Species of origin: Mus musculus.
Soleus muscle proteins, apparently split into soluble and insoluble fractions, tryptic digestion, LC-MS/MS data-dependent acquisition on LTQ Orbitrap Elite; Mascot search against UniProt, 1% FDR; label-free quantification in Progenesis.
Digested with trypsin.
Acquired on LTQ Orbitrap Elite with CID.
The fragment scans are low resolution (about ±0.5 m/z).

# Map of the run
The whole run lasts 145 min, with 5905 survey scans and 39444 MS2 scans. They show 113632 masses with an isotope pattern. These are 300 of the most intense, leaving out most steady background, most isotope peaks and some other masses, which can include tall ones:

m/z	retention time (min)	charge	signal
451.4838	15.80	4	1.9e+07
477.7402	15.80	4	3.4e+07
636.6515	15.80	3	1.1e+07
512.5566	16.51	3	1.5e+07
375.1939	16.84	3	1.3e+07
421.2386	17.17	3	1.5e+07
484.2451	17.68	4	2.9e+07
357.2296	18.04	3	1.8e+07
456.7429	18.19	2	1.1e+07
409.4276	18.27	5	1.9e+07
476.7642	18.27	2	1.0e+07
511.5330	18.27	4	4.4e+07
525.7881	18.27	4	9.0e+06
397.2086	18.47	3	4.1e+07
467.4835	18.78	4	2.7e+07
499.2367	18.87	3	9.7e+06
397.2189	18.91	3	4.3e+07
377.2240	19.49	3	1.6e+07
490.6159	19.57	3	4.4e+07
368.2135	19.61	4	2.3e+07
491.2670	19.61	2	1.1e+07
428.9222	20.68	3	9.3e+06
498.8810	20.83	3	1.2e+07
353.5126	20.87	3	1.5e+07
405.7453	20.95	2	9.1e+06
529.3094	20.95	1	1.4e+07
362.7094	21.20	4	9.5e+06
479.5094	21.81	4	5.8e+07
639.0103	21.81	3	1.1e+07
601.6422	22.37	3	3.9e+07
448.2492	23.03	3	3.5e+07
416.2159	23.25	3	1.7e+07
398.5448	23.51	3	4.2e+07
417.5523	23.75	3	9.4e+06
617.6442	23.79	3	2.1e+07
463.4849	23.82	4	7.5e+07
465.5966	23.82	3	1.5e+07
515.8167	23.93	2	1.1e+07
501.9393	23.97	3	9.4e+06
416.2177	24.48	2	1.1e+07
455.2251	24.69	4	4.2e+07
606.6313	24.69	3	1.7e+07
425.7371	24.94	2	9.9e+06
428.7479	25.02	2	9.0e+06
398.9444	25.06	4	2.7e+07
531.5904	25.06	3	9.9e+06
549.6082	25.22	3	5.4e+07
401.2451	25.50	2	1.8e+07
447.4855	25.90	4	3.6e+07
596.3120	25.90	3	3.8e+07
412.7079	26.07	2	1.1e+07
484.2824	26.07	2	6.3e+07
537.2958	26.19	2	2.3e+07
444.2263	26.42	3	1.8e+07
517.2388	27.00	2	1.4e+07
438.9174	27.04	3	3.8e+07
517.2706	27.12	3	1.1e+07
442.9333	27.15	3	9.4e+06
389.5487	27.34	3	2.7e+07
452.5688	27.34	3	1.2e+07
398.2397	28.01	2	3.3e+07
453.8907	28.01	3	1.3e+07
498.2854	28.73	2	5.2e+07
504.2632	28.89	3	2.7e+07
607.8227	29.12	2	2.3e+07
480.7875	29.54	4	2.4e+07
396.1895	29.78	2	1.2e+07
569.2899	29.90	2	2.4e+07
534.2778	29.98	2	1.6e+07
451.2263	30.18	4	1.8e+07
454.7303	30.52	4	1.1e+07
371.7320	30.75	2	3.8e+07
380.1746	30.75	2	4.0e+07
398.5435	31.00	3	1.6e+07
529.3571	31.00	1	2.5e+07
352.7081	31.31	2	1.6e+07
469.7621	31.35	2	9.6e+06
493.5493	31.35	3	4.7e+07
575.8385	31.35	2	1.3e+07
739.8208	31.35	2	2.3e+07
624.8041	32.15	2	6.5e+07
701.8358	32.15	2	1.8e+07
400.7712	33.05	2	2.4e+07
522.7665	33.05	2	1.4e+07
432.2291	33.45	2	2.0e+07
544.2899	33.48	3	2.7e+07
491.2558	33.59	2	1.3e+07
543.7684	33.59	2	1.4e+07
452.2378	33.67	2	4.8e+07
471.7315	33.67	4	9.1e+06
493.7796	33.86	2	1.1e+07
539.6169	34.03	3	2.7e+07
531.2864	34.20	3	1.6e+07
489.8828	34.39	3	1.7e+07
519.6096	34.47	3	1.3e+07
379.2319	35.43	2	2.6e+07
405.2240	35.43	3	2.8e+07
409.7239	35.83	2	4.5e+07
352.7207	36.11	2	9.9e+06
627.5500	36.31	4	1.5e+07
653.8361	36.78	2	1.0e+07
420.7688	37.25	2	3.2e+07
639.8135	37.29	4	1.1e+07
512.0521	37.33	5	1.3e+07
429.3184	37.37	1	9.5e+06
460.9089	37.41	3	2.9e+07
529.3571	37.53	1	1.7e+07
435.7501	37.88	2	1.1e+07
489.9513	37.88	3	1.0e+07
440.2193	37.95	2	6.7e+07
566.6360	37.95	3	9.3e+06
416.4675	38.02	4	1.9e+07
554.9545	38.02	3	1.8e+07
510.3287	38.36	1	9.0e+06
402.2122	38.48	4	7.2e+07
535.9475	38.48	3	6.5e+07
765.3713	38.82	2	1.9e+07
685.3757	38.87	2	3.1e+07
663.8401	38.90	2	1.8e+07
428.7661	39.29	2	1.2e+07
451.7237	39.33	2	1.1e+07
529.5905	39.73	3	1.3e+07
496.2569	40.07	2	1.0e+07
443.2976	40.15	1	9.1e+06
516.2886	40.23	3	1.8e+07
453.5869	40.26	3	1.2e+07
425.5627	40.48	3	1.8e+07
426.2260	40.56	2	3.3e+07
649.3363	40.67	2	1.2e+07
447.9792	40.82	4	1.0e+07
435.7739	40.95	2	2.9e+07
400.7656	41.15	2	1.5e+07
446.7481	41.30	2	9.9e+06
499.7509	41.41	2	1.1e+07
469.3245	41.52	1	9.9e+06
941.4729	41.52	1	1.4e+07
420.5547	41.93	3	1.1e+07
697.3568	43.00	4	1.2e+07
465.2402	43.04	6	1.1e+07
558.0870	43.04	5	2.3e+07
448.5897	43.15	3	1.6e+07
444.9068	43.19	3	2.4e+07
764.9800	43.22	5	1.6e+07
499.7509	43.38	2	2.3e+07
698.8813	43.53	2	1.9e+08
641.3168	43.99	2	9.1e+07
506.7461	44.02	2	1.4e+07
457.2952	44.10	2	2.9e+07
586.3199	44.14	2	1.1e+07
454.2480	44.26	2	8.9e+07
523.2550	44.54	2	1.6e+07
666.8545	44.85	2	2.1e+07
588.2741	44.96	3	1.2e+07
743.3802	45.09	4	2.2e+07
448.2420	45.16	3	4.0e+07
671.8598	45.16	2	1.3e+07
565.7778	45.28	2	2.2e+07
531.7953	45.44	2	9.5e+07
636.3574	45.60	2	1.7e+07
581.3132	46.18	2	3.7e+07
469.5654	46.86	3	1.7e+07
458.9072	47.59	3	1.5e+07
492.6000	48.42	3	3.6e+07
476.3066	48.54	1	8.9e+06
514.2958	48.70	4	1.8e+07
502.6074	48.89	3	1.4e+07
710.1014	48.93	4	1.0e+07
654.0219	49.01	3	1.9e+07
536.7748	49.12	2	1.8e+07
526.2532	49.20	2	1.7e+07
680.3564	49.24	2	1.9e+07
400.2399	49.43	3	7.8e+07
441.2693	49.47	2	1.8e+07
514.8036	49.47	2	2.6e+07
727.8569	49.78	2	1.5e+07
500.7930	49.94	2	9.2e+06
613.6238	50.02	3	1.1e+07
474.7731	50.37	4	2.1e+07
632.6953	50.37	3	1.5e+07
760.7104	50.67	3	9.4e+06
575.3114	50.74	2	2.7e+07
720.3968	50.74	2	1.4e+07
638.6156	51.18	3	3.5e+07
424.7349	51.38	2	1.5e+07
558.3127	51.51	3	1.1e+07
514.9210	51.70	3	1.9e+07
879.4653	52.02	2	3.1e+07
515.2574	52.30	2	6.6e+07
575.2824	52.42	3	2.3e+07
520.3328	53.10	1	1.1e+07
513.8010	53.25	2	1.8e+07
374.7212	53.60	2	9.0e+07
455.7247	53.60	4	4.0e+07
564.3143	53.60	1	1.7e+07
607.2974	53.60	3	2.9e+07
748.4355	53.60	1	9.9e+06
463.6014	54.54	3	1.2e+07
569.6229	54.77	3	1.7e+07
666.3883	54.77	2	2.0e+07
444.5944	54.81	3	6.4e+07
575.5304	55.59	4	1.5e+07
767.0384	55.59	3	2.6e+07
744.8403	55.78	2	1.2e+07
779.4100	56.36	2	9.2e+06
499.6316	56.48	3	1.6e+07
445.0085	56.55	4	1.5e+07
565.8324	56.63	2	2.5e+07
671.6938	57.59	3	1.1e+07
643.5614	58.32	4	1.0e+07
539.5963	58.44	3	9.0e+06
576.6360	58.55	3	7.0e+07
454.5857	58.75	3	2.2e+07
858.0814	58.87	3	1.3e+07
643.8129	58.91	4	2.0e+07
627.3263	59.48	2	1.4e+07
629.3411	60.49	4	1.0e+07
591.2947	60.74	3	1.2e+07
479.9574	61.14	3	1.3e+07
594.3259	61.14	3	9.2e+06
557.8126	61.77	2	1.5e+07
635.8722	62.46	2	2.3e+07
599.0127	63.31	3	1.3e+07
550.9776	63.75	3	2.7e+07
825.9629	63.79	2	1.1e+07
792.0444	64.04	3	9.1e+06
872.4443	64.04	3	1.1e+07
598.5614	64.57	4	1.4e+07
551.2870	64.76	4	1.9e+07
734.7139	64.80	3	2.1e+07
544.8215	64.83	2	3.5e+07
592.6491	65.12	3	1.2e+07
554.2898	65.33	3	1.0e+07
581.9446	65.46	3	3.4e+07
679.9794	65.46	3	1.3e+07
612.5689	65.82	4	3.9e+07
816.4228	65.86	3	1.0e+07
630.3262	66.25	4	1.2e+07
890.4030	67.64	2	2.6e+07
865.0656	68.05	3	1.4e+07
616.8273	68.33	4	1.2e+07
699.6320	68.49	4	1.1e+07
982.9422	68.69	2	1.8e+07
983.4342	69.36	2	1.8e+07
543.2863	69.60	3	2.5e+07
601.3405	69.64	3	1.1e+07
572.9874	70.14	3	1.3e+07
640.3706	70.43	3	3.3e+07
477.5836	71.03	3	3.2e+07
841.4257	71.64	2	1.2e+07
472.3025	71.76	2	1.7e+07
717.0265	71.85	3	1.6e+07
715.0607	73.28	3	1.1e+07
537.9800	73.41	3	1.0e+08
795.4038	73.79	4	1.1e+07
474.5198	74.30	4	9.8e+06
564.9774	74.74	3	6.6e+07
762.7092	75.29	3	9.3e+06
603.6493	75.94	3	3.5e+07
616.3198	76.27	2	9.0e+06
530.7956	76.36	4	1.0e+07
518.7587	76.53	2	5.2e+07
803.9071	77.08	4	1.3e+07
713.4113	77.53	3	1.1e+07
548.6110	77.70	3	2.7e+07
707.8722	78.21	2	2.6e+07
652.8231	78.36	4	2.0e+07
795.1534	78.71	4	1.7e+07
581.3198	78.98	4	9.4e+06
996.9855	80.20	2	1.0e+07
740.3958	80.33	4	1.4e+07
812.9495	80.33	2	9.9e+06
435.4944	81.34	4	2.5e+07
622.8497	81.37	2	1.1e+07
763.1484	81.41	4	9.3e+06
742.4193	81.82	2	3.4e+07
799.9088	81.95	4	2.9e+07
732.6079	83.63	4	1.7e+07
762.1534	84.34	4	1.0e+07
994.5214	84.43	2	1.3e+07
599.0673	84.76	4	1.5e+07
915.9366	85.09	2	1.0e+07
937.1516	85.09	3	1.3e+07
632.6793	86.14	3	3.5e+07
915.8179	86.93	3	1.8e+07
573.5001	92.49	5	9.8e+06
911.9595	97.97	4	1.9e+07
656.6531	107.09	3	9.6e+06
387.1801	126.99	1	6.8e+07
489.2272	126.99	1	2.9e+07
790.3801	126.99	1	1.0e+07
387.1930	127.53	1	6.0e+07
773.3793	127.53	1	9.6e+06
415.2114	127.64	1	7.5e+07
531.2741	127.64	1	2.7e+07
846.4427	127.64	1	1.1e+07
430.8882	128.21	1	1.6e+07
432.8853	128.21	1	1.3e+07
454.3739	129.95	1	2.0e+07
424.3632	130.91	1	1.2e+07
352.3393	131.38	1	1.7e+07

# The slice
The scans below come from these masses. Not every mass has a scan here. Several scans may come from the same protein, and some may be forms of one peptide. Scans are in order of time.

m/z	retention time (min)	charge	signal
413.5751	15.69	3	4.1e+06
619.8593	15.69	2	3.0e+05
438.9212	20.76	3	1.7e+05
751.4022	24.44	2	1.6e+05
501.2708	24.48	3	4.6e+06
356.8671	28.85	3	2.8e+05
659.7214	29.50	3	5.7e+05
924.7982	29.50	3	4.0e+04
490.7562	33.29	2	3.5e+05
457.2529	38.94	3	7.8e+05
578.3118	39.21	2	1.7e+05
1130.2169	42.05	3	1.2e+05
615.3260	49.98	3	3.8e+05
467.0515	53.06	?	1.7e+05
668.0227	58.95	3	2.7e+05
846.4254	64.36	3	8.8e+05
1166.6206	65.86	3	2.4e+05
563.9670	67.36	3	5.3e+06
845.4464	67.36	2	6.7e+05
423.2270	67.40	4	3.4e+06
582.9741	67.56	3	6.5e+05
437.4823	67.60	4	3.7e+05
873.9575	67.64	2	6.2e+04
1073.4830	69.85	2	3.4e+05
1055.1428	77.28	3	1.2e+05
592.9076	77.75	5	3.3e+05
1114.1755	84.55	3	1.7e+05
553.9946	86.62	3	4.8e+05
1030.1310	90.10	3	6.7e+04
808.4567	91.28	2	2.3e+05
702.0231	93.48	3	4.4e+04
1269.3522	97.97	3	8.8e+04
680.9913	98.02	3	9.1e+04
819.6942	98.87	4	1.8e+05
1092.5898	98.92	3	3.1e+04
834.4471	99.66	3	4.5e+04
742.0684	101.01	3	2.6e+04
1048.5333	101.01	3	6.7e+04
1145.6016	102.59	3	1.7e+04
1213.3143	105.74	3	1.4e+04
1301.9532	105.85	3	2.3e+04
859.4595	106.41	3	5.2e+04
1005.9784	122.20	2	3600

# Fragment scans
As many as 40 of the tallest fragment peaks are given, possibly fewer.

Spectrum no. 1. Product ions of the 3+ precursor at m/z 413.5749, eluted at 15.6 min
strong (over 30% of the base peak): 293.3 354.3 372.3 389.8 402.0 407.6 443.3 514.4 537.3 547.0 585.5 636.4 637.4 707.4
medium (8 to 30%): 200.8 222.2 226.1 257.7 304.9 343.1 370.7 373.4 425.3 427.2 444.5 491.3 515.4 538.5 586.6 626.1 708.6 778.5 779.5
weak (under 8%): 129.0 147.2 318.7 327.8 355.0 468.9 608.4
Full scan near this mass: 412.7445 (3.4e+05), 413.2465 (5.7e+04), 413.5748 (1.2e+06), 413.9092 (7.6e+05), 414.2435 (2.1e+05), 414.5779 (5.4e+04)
Proposed sequence: EEKPAVAAAPKK - 99%
Fragment matches:
- y1, 147.2
- y4^2, 222.2
- y5^2, 257.7
- y6^2, 293.3
- b6-18^2, 318.7
- y7^2, 343.1
- y3-18 or b7-18^2, 354.3
- y11^3, 370.7
- y3, 372.3
- y3 M+1, 373.4
- b8-18^2, 389.8
- precursor-18^3, 407.6
- y4-18 or b9-18^2, 425.3
- y9^2, 427.2
- y4, 443.3
- y4 M+1, 444.5
- y10^2, 491.3
- y5, 514.4
- y5 M+1, 515.4
- b5-18, 537.3
- b5-18 M+1, 538.5
- b11^2, 547.0
- y6, 585.5
- y6 M+1, 586.6
- b8-18, 778.5
- b8-18 M+1, 779.5

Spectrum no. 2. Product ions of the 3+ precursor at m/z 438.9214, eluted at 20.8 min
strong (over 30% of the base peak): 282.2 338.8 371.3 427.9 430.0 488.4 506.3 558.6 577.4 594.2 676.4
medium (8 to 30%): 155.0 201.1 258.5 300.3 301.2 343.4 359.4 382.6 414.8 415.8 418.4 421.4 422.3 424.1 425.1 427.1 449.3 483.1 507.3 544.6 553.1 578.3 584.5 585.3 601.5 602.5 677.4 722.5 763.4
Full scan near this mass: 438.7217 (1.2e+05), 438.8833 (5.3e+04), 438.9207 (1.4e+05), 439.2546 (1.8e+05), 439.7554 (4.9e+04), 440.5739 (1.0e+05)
Proposed sequence: KATADNLIK(cam)QR - 70%
Fragment matches:
- y3, 488.4
- y9^2, 558.6
- y10^2, 594.2
- y4, 601.5
- y4 M+1, 602.5

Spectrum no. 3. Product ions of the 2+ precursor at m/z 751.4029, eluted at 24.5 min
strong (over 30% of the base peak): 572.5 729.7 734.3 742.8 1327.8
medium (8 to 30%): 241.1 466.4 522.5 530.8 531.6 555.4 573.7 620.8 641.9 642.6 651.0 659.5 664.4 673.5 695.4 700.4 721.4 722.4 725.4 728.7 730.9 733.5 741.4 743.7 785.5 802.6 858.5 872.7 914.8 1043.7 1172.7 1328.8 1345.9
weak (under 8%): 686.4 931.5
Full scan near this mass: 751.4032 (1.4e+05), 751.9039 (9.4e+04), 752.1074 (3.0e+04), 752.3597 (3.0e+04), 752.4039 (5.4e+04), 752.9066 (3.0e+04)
Proposed sequence: LAQEEETEKLRR - 99%
Fragment matches:
- y7^2, 466.4
- y8^2, 530.8
- y4-17, 555.4
- y4, 572.5
- y10^2, 659.5
- b11^2, 664.4
- b6, 700.4
- precursor-18^2, 742.8
- y6-17, 785.5
- y6, 802.6
- y7, 931.5
- y8-17, 1043.7
- y9-17, 1172.7
- b11, 1327.8
- b11 M+1, 1328.8

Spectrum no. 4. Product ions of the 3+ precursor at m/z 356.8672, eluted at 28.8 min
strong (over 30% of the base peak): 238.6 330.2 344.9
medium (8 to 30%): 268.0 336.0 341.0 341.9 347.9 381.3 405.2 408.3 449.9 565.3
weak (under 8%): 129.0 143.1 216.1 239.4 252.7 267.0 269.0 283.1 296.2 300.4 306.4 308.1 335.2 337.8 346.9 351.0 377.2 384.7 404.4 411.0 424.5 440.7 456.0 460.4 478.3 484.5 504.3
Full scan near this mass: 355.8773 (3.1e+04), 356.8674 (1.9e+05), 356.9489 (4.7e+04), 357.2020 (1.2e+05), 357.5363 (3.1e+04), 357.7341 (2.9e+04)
Proposed sequence: (cam)-IHPVSTMVK - 75% / IH(cam)PVSTMVK - 10%
Same sequence; the site is what is uncertain.
Fragment matches, taking the likeliest candidate:
- a1, 143.1
- b4^2, 252.7
- y5^2, 283.1
- b5^2, 296.2
- b2, 308.1
- y7^2, 381.3
- b3, 405.2
- y8^2, 449.9
- y4, 478.3
- b4, 504.3
- y5, 565.3

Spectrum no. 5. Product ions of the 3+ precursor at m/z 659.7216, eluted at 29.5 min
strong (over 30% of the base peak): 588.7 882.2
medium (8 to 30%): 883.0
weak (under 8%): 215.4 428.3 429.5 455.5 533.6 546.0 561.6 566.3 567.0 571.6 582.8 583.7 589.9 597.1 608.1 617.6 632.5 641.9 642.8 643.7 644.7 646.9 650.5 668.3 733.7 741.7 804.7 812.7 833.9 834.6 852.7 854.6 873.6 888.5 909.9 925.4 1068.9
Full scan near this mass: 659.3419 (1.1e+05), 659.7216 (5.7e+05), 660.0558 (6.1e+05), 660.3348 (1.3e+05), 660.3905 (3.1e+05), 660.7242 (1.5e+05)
Proposed sequence: TIPITREEKPAVAAAPK(cam)K - 35%
Fragment matches:
- y9^2, 455.5
- y5, 571.6
- y16^3, 588.7
- y6, 642.8
- y6 M+1, 643.7
- y16^2, 882.2
- y9, 909.9
- b9, 1068.9

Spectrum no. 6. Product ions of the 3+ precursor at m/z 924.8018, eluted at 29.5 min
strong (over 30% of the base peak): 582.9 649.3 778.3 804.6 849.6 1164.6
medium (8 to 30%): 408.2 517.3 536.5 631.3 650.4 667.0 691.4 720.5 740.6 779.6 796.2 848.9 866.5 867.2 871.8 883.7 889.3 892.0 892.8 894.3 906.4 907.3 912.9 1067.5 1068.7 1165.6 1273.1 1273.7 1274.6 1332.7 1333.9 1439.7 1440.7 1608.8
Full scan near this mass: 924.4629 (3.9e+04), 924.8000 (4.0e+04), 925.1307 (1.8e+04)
Proposed sequence: SGFIEEDELGSILKGFSSDARDLSAK as its M+1 isotope - 30%
Fragment matches:
- b11^2, 582.9
- y13^2, 691.4
- b7, 778.3
- b15-18^2 or b22-18^3, 779.6
- y15^2, 804.6
- b8-18, 889.3
- b11, 1164.6
- b11 M+1, 1165.6

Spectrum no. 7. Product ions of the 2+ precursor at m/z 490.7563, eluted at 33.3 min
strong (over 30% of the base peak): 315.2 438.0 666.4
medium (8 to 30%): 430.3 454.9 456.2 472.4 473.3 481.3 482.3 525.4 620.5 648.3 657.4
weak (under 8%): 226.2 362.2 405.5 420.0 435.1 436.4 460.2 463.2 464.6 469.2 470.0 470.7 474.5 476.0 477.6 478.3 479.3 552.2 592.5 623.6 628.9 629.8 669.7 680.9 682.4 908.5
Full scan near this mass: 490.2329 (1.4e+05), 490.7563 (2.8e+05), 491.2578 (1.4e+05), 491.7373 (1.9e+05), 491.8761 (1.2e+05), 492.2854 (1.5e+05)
Proposed sequence: ETPQPIPAQ - 80%
Fragment matches:
- y3, 315.2
- b4, 456.2
- y5, 525.4
- b6-18, 648.3
- b6, 666.4

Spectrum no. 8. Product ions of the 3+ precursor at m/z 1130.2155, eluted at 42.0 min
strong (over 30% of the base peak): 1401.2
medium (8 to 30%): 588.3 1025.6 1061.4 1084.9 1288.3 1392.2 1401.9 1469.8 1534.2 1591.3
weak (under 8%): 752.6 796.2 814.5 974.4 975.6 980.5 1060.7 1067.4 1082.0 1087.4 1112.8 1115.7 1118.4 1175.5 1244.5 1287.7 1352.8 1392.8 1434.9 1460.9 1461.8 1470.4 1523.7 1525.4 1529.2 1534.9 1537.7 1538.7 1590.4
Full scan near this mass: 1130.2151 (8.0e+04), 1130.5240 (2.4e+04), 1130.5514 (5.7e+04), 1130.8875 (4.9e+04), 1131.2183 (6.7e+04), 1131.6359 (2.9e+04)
Proposed sequence: HALEHPEPESEQN(deam)GLERPGSGRETPQPIPAQ - 30% / HALEHPEPESEQ(deam)NGLERPGSGRETPQPIPAQ - 5%
Same sequence; the site is what is uncertain.
Fragment matches, taking the likeliest candidate:
- b5, 588.3
- y15^2, 796.2
- b7, 814.5
- y9, 980.5
- b28^3, 1025.6
- y20^2, 1067.4
- y30^3, 1084.9
- y24^2, 1288.3
- y25^2, 1352.8
- y26-18^2, 1392.2
- y26^2, 1401.2
- y27^2, 1469.8
- y28^2, 1534.2
- b28^2, 1537.7

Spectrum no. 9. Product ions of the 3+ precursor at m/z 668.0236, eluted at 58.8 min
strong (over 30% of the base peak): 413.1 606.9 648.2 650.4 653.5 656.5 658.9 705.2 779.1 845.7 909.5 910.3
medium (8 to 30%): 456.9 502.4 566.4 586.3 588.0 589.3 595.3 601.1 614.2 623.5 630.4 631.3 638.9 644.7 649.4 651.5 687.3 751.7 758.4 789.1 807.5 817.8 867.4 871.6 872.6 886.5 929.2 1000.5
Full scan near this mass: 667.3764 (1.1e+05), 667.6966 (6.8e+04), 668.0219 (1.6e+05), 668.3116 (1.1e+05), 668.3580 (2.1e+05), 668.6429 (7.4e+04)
Proposed sequence: not identified

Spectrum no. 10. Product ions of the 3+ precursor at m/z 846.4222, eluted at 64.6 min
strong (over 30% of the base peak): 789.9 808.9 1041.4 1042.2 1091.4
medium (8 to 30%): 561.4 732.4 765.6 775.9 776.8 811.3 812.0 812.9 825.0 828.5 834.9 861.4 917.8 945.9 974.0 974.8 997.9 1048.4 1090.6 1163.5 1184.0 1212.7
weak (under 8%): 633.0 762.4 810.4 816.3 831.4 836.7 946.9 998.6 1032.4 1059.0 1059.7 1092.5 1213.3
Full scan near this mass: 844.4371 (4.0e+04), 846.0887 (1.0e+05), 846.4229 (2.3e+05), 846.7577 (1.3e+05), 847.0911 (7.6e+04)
Proposed sequence: LGGEVSC(cam)LVAGTKC(cam)DKVVQDLC(cam)K as its M+1 isotope - 65% / LGGEVSC(cam)LVAGTKC(cam)DKVVQ(deam)DLC(cam)K - 10%
The extra dalton could be deamidation or an isotope peak.
Fragment matches, taking the likeliest candidate:
- y10^2, 633.0
- y6, 762.4
- b15-18^2, 765.6
- y13^2, 775.9
- y21^3, 789.9
- y14^2, 811.3
- b8, 816.3
- y7, 861.4
- y16^2, 917.8
- y17^2, 997.9
- y18^2, 1041.4
- b20^2, 1059.0
- y19^2, 1090.6
- y21^2, 1184.0

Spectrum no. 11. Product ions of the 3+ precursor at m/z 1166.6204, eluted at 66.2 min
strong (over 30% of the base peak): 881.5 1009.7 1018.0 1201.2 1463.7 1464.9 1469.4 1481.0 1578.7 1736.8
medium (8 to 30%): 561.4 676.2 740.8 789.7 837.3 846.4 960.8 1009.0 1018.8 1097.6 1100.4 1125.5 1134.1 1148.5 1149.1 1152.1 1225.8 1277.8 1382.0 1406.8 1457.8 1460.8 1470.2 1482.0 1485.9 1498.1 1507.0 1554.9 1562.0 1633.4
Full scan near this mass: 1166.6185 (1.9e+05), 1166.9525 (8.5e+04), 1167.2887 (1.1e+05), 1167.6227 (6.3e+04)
Proposed sequence: none found

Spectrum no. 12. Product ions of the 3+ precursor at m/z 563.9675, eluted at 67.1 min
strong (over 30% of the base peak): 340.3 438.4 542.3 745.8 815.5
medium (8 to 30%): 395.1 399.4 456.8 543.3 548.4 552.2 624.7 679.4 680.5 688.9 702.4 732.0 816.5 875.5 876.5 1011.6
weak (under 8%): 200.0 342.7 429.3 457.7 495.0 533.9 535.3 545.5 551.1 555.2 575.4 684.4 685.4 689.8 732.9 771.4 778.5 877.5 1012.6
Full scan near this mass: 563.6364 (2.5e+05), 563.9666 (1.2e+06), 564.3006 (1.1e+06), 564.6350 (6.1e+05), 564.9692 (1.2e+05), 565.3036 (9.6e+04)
Proposed sequence: ARPEFTLPVHFYGR - 99%
Fragment matches:
- y5^2, 340.3
- b7-18^2, 399.4
- y7-18^2, 429.3
- y7^2, 438.4
- b8^2, 456.8
- y8^2, 495.0
- y4, 542.3
- y4 M+1, 543.3
- y9^2, 545.5
- y5, 679.4
- y5 M+1, 680.5
- b6-18, 684.4
- b6, 702.4
- y12^2, 732.0
- y6, 778.5
- b7, 815.5
- b7 M+1, 816.5
- y7, 875.5
- y7 M+1, 876.5
- b9, 1011.6
- b9 M+1, 1012.6

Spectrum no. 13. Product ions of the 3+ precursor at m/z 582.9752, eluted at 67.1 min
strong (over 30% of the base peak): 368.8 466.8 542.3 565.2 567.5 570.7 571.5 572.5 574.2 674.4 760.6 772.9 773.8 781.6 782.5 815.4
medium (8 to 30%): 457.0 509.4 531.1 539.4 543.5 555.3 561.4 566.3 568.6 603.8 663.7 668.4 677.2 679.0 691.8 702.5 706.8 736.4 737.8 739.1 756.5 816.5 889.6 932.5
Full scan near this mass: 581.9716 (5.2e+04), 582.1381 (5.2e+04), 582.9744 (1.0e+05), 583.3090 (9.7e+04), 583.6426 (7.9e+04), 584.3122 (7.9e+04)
Relative to scan 12, this peptide measures about 57.02 Da heavier. The peaks in common include that scan's b6, b7, b8^2 and y4. Moved by the same mass, divided by the ion's charge: that scan's y5 to 736.4, y5^2 to 368.8, y7 to 932.5, y7^2 to 466.8, y9^2 to 574.2.
Proposed sequence: ARPEFTLPVH(cam)FYGR - 90%
Fragment matches:
- y5^2, 368.8
- b8^2, 457.0
- y7^2, 466.8
- y4, 542.3
- y9^2, 574.2
- b10^2, 603.8
- b11^2, 677.2
- b6, 702.5
- y5, 736.4
- y12^2, 760.6
- b7, 815.4
- y7, 932.5

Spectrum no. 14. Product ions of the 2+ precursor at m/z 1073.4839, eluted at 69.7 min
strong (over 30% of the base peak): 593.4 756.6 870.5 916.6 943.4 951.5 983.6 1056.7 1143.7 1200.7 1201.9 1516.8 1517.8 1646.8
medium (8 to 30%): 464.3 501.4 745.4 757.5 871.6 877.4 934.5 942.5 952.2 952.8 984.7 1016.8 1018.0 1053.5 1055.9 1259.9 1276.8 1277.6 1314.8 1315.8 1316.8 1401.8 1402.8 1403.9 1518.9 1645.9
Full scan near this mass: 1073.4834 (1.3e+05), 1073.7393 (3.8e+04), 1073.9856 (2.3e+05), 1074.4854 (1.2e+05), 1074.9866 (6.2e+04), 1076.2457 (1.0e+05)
Proposed sequence: LMAGQEDSNGC(cam)INYEAFVK - 99%
Fragment matches:
- y4, 464.3
- b5, 501.4
- y5, 593.4
- b7, 745.4
- y6, 756.6
- y6 M+1, 757.5
- y7, 870.5
- y7 M+1, 871.6
- y17-18^2, 942.5
- y17^2, 951.5
- y8, 983.6
- y8 M+1, 984.7
- y9, 1143.7
- y10, 1200.7
- y10 M+1, 1201.9
- b12, 1276.8
- y11, 1314.8
- y11 M+1, 1315.8
- y12, 1401.8
- y13, 1516.8
- y13 M+1, 1517.8
- y14, 1645.9
- y14 M+1, 1646.8

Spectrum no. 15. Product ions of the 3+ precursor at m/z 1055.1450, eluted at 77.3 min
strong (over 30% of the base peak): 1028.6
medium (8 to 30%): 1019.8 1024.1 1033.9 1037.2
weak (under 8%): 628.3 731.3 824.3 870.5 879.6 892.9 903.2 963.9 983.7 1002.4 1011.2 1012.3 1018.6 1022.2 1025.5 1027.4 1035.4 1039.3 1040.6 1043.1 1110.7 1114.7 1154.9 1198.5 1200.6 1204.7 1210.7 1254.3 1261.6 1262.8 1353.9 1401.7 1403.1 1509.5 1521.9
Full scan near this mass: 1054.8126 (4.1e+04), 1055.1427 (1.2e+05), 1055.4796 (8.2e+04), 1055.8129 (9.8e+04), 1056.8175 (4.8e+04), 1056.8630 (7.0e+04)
Proposed sequence: LTEDEVEK(cm)LM(ox)AGQEDSNGC(cam)INYEAFVK - 30%
Fragment matches:
- y7, 870.5
- y8, 983.7
- b8, 1002.4
- b18^2, 1011.2
- y10, 1200.6
- b21^2, 1204.7
- y12, 1401.7
- b26^2, 1509.5

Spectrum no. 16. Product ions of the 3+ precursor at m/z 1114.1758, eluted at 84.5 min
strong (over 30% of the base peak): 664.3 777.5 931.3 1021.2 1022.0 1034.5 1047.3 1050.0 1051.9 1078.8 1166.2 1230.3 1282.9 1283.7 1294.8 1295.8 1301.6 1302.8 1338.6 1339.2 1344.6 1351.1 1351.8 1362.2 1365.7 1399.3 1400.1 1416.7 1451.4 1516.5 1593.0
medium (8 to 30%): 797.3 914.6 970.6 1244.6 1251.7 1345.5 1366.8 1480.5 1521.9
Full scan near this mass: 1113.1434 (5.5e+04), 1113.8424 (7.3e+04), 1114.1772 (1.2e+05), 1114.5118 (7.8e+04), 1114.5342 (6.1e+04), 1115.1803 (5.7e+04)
Proposed sequence: DIC(cam)SKYFYDQC(cam)PAVAGYGPIEQLPDYNR as its M+1 isotope - 85%
Fragment matches:
- y5, 664.3
- y6, 777.5
- y14^2, 797.3
- b7, 914.6
- y8, 1034.5
- y10, 1244.6
- y11, 1301.6
- y11 M+1, 1302.8
- b23^2, 1338.6
- b11, 1480.5
- y13, 1521.9
- y14, 1593.0

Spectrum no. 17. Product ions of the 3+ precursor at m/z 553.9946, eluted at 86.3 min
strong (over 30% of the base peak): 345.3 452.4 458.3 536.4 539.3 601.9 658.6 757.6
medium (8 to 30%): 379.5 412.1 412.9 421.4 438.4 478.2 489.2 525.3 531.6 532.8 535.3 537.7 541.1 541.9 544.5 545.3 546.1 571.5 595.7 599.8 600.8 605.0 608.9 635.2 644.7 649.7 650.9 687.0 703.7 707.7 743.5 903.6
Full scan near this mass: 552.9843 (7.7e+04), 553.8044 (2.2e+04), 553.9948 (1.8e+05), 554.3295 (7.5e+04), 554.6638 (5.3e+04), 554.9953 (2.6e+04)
Proposed sequence: LHAVPSQGLWLLGLR - 99%
Fragment matches:
- y3, 345.3
- y6^2, 379.5
- b4, 421.4
- b9^2, 452.4
- y4, 458.3
- b10-18^2, 536.4
- b10^2, 545.3
- y5, 571.5
- b11^2, 601.9
- b12^2, 658.6
- b13^2, 687.0
- b14^2, 743.5
- y6, 757.6
- b9, 903.6

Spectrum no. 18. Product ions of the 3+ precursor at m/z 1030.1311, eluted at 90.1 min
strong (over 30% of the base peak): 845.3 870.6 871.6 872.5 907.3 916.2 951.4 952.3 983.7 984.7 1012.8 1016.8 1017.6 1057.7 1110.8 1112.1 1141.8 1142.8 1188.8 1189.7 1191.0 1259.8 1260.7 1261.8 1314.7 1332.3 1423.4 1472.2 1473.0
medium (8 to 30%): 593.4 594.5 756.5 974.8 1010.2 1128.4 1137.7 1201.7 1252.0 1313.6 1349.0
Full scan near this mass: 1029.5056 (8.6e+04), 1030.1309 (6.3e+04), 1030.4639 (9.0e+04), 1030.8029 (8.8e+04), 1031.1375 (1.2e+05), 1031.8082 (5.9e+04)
Proposed sequence: LTEDEVEKLM(ox)AGQ(-nh3)EDSNGC(cam)INYEAFVK - 25% / LTEDEVEKLM(ox)AGQEDSN(-nh3)GC(cam)INYEAFVK - 10%
Same sequence; the site is what is uncertain.
Fragment matches, taking the likeliest candidate:
- y5, 593.4
- y6, 756.5
- y7, 870.6
- y16^2, 907.3
- y24^3, 916.2
- y8, 983.7
- y18^2, 1016.8
- b9, 1057.7
- y20-18^2, 1128.4
- y21^2, 1201.7
- y11, 1314.7
- b24^2, 1349.0

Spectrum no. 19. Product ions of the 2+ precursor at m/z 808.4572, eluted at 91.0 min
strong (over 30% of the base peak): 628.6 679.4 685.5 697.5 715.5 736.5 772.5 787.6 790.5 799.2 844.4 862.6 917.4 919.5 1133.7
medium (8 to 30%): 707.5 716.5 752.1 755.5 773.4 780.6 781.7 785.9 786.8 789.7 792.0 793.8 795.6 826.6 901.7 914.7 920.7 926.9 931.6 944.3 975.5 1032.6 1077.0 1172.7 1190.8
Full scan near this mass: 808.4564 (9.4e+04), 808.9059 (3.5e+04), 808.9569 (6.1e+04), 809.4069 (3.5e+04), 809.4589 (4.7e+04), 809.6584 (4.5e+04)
Proposed sequence: ALQLGTLFSPAE(cam)ALK - 50% / ALQLGTLFSPAEALK(cam) - 20%
Same sequence; the site is what is uncertain.
Fragment matches, taking the likeliest candidate:
- y6, 685.5
- b7, 697.5
- y7-17, 755.5
- y7, 772.5
- y7 M+1, 773.4
- precursor-18^2, 799.2
- b8-18, 826.6
- b8, 844.4
- b9-17, 914.7
- y8, 919.5
- b9, 931.6
- y9, 1032.6
- y10, 1133.7
- y11-18, 1172.7
- y11, 1190.8

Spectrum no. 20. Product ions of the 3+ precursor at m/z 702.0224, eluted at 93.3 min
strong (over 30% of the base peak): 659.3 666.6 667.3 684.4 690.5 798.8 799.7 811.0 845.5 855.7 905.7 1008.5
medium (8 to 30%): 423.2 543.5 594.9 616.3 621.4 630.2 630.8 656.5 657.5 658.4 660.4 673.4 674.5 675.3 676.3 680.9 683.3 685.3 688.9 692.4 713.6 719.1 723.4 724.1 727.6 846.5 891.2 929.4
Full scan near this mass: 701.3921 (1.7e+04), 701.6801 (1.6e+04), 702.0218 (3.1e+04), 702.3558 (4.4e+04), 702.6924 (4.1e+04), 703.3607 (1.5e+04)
Proposed sequence: LTKGDFVTSFYWPWQTK - 90%
Fragment matches:
- b11^2, 630.2
- y5, 659.3
- y5 M+1, 660.4
- b12^2, 723.4
- y6, 845.5
- y6 M+1, 846.5
- b15^2, 929.4
- y7, 1008.5

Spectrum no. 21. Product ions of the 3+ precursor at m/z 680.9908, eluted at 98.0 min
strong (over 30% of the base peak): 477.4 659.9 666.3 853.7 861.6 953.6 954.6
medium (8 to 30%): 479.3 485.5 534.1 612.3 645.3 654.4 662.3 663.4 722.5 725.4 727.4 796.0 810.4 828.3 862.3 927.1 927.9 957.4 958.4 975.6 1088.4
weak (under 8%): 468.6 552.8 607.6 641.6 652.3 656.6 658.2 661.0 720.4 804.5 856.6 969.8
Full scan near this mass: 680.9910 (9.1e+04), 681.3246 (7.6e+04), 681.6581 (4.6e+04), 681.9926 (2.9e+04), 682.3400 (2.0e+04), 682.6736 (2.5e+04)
Proposed sequence: (cam)-MM(ox)DFETFLPMLQHISK - 80% / (cam)-M(ox)MDFETFLPMLQHISK - 5%
Same sequence; the site is what is uncertain.
Fragment matches, taking the likeliest candidate:
- y8^2, 477.4
- y9^2, 534.1
- y10^2, 607.6
- y5, 612.3
- y12^2, 722.5
- y6, 725.4
- y13^2, 796.0
- b6-18, 810.4
- b6, 828.3
- y14^2, 853.7
- y7, 856.6
- y15^2, 927.1
- y8, 953.6
- y8 M+1, 954.6
- b7-18, 957.4
- b7-18 M+1, 958.4
- b8, 1088.4

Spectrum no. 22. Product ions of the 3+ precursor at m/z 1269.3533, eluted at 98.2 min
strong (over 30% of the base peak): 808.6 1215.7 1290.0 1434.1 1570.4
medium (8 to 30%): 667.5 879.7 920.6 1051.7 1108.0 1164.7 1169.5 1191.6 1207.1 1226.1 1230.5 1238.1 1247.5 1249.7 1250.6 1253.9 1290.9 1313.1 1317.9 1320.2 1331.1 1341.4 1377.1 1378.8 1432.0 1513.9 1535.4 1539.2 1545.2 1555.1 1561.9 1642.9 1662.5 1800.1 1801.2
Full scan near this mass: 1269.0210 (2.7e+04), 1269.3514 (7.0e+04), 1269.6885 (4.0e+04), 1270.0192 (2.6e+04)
Proposed sequence: LPPGVDPAAVTSALSPEGVLSIQ(deam)ATPASAQAQLPSPPAAK - 35% / LPPGVDPAAVTSALSPEGVLSIQATPASAQ(deam)AQLPSPPAAK - 10% / LPPGVDPAAVTSALSPEGVLSIQATPASAQAQ(deam)LPSPPAAK - 5%
Same sequence; the site is what is uncertain.
Fragment matches, taking the likeliest candidate:
- y7, 667.5
- y11, 1108.0
- y25-18^2, 1207.1
- y25^2, 1215.7
- b14, 1290.0
- b14 M+1, 1290.9
- b29-18^2, 1341.4
- b15, 1377.1
- y15, 1434.1
- b32^2, 1513.9
- b33^2, 1570.4
- b35^2, 1662.5

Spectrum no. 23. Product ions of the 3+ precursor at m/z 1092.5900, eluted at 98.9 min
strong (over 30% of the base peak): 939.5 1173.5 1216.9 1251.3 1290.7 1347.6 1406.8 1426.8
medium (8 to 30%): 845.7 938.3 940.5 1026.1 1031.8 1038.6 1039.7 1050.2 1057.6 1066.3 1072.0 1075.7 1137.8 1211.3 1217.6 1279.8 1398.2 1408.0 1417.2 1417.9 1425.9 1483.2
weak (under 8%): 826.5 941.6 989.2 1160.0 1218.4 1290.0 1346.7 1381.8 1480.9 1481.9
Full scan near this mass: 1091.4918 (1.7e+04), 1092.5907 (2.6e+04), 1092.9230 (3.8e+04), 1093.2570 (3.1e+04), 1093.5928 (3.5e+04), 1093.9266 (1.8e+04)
Proposed sequence: ALQLGTLFSPAEALKVGVVDEVVPEDQVHSK - 90%
Fragment matches:
- b8-18, 826.5
- y8, 939.5
- y8 M+1, 940.5
- y18^2, 989.2
- y9, 1038.6
- y9 M+1, 1039.7
- y10, 1137.8
- y22^2, 1173.5
- y23^2, 1216.9
- b24^2, 1217.6
- y25^2, 1346.7
- y12, 1381.8
- y27^2, 1425.9
- y13, 1480.9
- y13 M+1, 1481.9

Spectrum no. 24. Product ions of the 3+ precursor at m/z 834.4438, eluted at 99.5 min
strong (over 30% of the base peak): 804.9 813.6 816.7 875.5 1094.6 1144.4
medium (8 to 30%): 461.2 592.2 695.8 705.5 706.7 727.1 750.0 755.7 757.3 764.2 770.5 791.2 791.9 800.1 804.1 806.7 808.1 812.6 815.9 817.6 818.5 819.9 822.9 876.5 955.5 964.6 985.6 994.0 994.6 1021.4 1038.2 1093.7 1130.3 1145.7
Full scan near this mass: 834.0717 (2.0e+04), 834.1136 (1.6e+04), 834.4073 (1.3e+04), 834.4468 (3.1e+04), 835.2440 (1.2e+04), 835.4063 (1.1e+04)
Proposed sequence: ELTGLGN(deam)ALKNPFGNVGLLMGEAGK - 45% / ELTGLGNALKNPFGN(deam)VGLLMGEAGK - 20% / ELTGLGNALKN(deam)PFGNVGLLMGEAGK - 15% / ELTGLGNALKNPFGNVGLLMGEAGK as its M+1 isotope - 10%
Fragment matches, taking the likeliest candidate:
- y5, 461.2
- y6, 592.2
- y7, 705.5
- b15-18^2, 755.7
- b8, 757.3
- b16-18^2, 804.9
- y16^2, 816.7
- y9, 875.5
- y9 M+1, 876.5
- b19^2, 955.5
- y20^2, 994.6
- b20^2, 1021.4
- b11-18, 1094.6
- y23^2, 1130.3
- y12, 1145.7

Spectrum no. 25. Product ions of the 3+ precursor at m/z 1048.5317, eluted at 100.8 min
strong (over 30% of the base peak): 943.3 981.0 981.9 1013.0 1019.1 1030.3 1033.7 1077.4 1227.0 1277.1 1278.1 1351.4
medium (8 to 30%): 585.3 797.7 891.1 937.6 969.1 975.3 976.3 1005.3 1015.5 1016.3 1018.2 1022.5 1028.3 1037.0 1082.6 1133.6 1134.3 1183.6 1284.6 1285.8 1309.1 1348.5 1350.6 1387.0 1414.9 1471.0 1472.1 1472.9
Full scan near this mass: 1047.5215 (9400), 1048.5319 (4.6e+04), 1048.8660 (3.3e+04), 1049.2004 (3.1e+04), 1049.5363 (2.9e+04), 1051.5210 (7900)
Proposed sequence: VTN(deam)GAFTGEISPGMIKDLGATWVVLGHSER - 80%
Fragment matches:
- y5, 585.3
- y16^2, 891.1
- b20^2, 981.0
- y28^3, 981.9
- y29^3, 1015.5
- b21-18^2, 1022.5
- y19^2, 1033.7
- y20^2, 1077.4
- y9, 1082.6
- y21^2, 1133.6
- y10, 1183.6
- y23^2, 1227.0
- y24^2, 1277.1
- b26^2, 1309.1
- y25^2, 1350.6
- y27^2, 1414.9

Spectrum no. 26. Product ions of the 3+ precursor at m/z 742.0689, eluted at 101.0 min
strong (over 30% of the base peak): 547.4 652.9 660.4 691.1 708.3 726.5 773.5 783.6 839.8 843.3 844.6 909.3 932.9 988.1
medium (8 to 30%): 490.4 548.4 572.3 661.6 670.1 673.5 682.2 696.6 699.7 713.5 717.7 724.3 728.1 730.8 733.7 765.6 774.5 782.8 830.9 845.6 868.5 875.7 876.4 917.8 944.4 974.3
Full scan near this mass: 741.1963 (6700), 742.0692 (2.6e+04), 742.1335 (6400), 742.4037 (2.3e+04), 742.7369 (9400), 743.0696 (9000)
Proposed sequence: YSSASEAISKADGLAILGVLMK - 99%
Fragment matches:
- y4, 490.4
- y5, 547.4
- y6, 660.4
- b14^2, 691.1
- y14^2, 708.3
- b15^2, 726.5
- y7, 773.5
- y7 M+1, 774.5
- b17^2, 839.8
- y8, 844.6
- y8 M+1, 845.6
- b19^2, 917.8
- y19^2, 944.4
- b20^2, 974.3

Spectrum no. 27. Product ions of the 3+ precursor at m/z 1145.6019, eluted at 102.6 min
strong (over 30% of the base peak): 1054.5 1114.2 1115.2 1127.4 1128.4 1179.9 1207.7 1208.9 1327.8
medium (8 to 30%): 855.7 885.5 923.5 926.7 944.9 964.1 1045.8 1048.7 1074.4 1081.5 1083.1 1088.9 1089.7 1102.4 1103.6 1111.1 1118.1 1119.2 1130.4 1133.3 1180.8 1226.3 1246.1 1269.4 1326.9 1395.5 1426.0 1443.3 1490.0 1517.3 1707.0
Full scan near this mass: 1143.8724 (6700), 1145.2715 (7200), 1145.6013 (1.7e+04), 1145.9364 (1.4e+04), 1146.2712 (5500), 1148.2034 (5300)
Proposed sequence: SVTLEDGRTFTPGQGNNAYVFPGVALGVIAGGIR as its M+1 isotope - 90%
Fragment matches:
- y9, 855.7
- b18^2, 923.5
- y10, 926.7
- y19^2, 944.9
- b20-18^2, 1045.8
- b20^2, 1054.5
- b10-17, 1089.7
- y23^2, 1114.2
- b21^2, 1128.4
- y13, 1179.9
- y13 M+1, 1180.8
- b11, 1207.7
- b11 M+1, 1208.9
- y14, 1326.9
- y28^2, 1395.5
- y15, 1426.0

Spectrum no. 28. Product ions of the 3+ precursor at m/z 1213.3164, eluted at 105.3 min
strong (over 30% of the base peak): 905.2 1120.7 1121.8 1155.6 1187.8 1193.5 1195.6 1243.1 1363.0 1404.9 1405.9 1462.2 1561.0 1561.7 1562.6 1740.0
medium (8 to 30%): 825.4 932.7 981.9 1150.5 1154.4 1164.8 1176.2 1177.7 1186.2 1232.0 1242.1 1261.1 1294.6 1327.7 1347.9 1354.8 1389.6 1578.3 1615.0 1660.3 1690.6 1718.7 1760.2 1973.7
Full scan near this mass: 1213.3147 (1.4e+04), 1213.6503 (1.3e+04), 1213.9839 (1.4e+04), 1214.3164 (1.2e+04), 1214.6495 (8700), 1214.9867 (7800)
Proposed sequence: LIASVADDEAAVPNNK(cam)ITVVGVGQVGMAC(cam)AISILGK - 35%
Fragment matches:
- y9, 932.7
- y11, 1120.7
- b12, 1155.6
- y24^2, 1242.1
- y26^2, 1327.7
- y13, 1347.9
- y27^2, 1363.0
- b28^2, 1389.6
- y14, 1404.9
- y14 M+1, 1405.9
- y16, 1561.0
- b31^2, 1561.7

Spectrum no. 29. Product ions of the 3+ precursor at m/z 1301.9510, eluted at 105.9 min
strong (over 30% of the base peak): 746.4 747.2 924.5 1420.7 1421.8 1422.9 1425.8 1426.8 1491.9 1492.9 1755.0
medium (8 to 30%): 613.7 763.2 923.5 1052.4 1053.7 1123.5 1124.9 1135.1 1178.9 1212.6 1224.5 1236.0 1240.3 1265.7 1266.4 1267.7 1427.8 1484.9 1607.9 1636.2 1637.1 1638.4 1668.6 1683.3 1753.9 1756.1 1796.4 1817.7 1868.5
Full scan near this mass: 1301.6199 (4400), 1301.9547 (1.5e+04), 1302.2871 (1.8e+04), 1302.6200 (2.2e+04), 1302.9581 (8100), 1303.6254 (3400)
Proposed sequence: (carb)-SAAPGLLRQELSC(cam)PLC(cam)LQLFDAPVTAEC(cam)GHSFC(cam)R - 25%
Fragment matches:
- y13^2 or y6-17, 746.4
- y6, 763.2
- y7, 923.5
- y8, 1052.4
- y9, 1123.5
- y10, 1224.5
- y12, 1420.7
- y12 M+1, 1421.8
- b15, 1637.1
- b30^2, 1668.6
- y15, 1753.9

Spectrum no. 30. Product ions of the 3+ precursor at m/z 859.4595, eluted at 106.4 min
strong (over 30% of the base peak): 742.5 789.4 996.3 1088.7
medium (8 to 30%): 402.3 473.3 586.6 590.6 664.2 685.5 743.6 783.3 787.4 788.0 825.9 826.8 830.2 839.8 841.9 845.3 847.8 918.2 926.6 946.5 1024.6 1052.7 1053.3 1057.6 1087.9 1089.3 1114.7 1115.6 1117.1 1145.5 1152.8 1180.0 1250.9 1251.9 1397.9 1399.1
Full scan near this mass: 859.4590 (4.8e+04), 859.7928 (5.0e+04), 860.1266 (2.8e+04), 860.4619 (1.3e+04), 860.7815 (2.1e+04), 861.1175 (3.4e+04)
Proposed sequence: TFTPGQGNNAYVFPGVALGVIAGGIR - 90%
Fragment matches:
- y4, 402.3
- y5, 473.3
- y6, 586.6
- y13^2, 590.6
- y14^2, 664.2
- y7, 685.5
- y8, 742.5
- y8 M+1, 743.6
- b16^2, 825.9
- b18^2, 918.2
- y10, 926.6
- b19^2, 946.5
- b20^2, 996.3
- b21^2, 1052.7
- b23^2, 1117.1
- b24^2, 1145.5
- y13, 1180.0
- b13, 1397.9

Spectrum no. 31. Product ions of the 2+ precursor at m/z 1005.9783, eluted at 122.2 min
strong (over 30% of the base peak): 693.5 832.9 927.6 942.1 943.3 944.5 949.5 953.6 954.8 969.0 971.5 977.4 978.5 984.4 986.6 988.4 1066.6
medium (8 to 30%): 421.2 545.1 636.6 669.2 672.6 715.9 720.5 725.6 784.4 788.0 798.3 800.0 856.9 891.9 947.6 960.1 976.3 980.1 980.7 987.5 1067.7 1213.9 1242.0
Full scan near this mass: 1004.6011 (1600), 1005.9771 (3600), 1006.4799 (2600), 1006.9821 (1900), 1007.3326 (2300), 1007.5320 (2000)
Proposed sequence: (carb)-MMDFETFLPMLQHISK - 25%
Fragment matches:
- b3, 421.2
- a5, 669.2
- y6, 725.6
- b6, 798.3
- b13^2, 832.9
- y8, 953.6
- y8 M+1, 954.8
- y9, 1066.6
- y9 M+1, 1067.7
- y10, 1213.9

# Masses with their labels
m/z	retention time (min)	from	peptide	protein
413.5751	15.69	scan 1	EEKPAVAAAPKK	Cryab
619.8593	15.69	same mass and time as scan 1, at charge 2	EEKPAVAAAPKK	Cryab
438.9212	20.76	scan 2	KATADNLIK(cam)QR (uncertain)	Eci1, if the peptide is right
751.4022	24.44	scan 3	LAQEEETEKLRR	Ankrd2
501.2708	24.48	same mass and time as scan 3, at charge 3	LAQEEETEKLRR	Ankrd2
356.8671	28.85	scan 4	(cam)-IHPVSTMVK (site uncertain)	Ldhb
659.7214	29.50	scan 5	TIPITREEKPAVAAAPK(cam)K (only a guess)	Cryab, if the peptide is right
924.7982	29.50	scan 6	SGFIEEDELGSILKGFSSDARDLSAK as its M+1 isotope (only a guess)	Pvalb, if the peptide is right
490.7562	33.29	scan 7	ETPQPIPAQ (uncertain)	Ankrd2, if the peptide is right
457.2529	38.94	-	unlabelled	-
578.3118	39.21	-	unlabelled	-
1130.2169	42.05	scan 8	HALEHPEPESEQN(deam)GLERPGSGRETPQPIPAQ (only a guess)	Ankrd2, if the peptide is right
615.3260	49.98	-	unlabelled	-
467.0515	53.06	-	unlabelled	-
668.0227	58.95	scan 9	unlabelled	-
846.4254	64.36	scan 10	LGGEVSC(cam)LVAGTKC(cam)DKVVQDLC(cam)K as its M+1 isotope (uncertain)	Etfa, if the peptide is right
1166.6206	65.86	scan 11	unlabelled	-
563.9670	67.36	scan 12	ARPEFTLPVHFYGR	Pygm
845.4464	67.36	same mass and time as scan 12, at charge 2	ARPEFTLPVHFYGR	Pygm
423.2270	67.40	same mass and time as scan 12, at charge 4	ARPEFTLPVHFYGR	Pygm
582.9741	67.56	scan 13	ARPEFTLPVH(cam)FYGR	Pygm
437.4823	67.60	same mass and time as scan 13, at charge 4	ARPEFTLPVH(cam)FYGR	Pygm
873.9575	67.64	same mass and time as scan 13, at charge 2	ARPEFTLPVH(cam)FYGR	Pygm
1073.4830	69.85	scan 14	LMAGQEDSNGC(cam)INYEAFVK	Myl3
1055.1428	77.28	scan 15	LTEDEVEK(cm)LM(ox)AGQEDSNGC(cam)INYEAFVK (only a guess)	Myl3, if the peptide is right
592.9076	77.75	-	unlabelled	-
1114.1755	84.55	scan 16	DIC(cam)SKYFYDQC(cam)PAVAGYGPIEQLPDYNR as its M+1 isotope	Uqcrc1
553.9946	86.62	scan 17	LHAVPSQGLWLLGLR	Trim72
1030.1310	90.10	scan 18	LTEDEVEKLM(ox)AGQ(-nh3)EDSNGC(cam)INYEAFVK (only a guess)	Myl3, if the peptide is right
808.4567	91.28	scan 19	ALQLGTLFSPAE(cam)ALK (uncertain)	Eci1, if the peptide is right
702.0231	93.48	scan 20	LTKGDFVTSFYWPWQTK	Ptgr2
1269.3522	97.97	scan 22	LPPGVDPAAVTSALSPEGVLSIQ(deam)ATPASAQAQLPSPPAAK (only a guess)	Hspb6, if the peptide is right
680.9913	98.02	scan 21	(cam)-MM(ox)DFETFLPMLQHISK (site uncertain)	Myl3
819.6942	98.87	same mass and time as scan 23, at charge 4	ALQLGTLFSPAEALKVGVVDEVVPEDQVHSK	Eci1
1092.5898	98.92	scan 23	ALQLGTLFSPAEALKVGVVDEVVPEDQVHSK	Eci1
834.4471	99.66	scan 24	ELTGLGN(deam)ALKNPFGNVGLLMGEAGK (modification uncertain)	Acadvl
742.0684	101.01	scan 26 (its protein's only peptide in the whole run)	YSSASEAISKADGLAILGVLMK	Ca1 (rests on one peptide)
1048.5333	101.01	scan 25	VTN(deam)GAFTGEISPGMIKDLGATWVVLGHSER (uncertain)	Tpi1, if the peptide is right
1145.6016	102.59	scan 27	SVTLEDGRTFTPGQGNNAYVFPGVALGVIAGGIR as its M+1 isotope	Me3
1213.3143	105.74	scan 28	LIASVADDEAAVPNNK(cam)ITVVGVGQVGMAC(cam)AISILGK (only a guess)	Ldhb, if the peptide is right
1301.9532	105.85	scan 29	(carb)-SAAPGLLRQELSC(cam)PLC(cam)LQLFDAPVTAEC(cam)GHSFC(cam)R (only a guess)	Trim72, if the peptide is right
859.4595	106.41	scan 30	TFTPGQGNNAYVFPGVALGVIAGGIR	Me3
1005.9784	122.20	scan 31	(carb)-MMDFETFLPMLQHISK (only a guess)	Myl3, if the peptide is right

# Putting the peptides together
- Scans 14 and 21: 2 peptides of Myosin light chain 3 (Myl3, P09542). These scans cover residues 117-132 and 181-199 of its 204 residues. Scans 15, 18 and 31 may belong here too.
- Scans 27 and 30: 2 peptides of NADP-dependent malic enzyme, mitochondrial (Me3, Q8BMF3). These scans cover residues 473-506 of its 604 residues.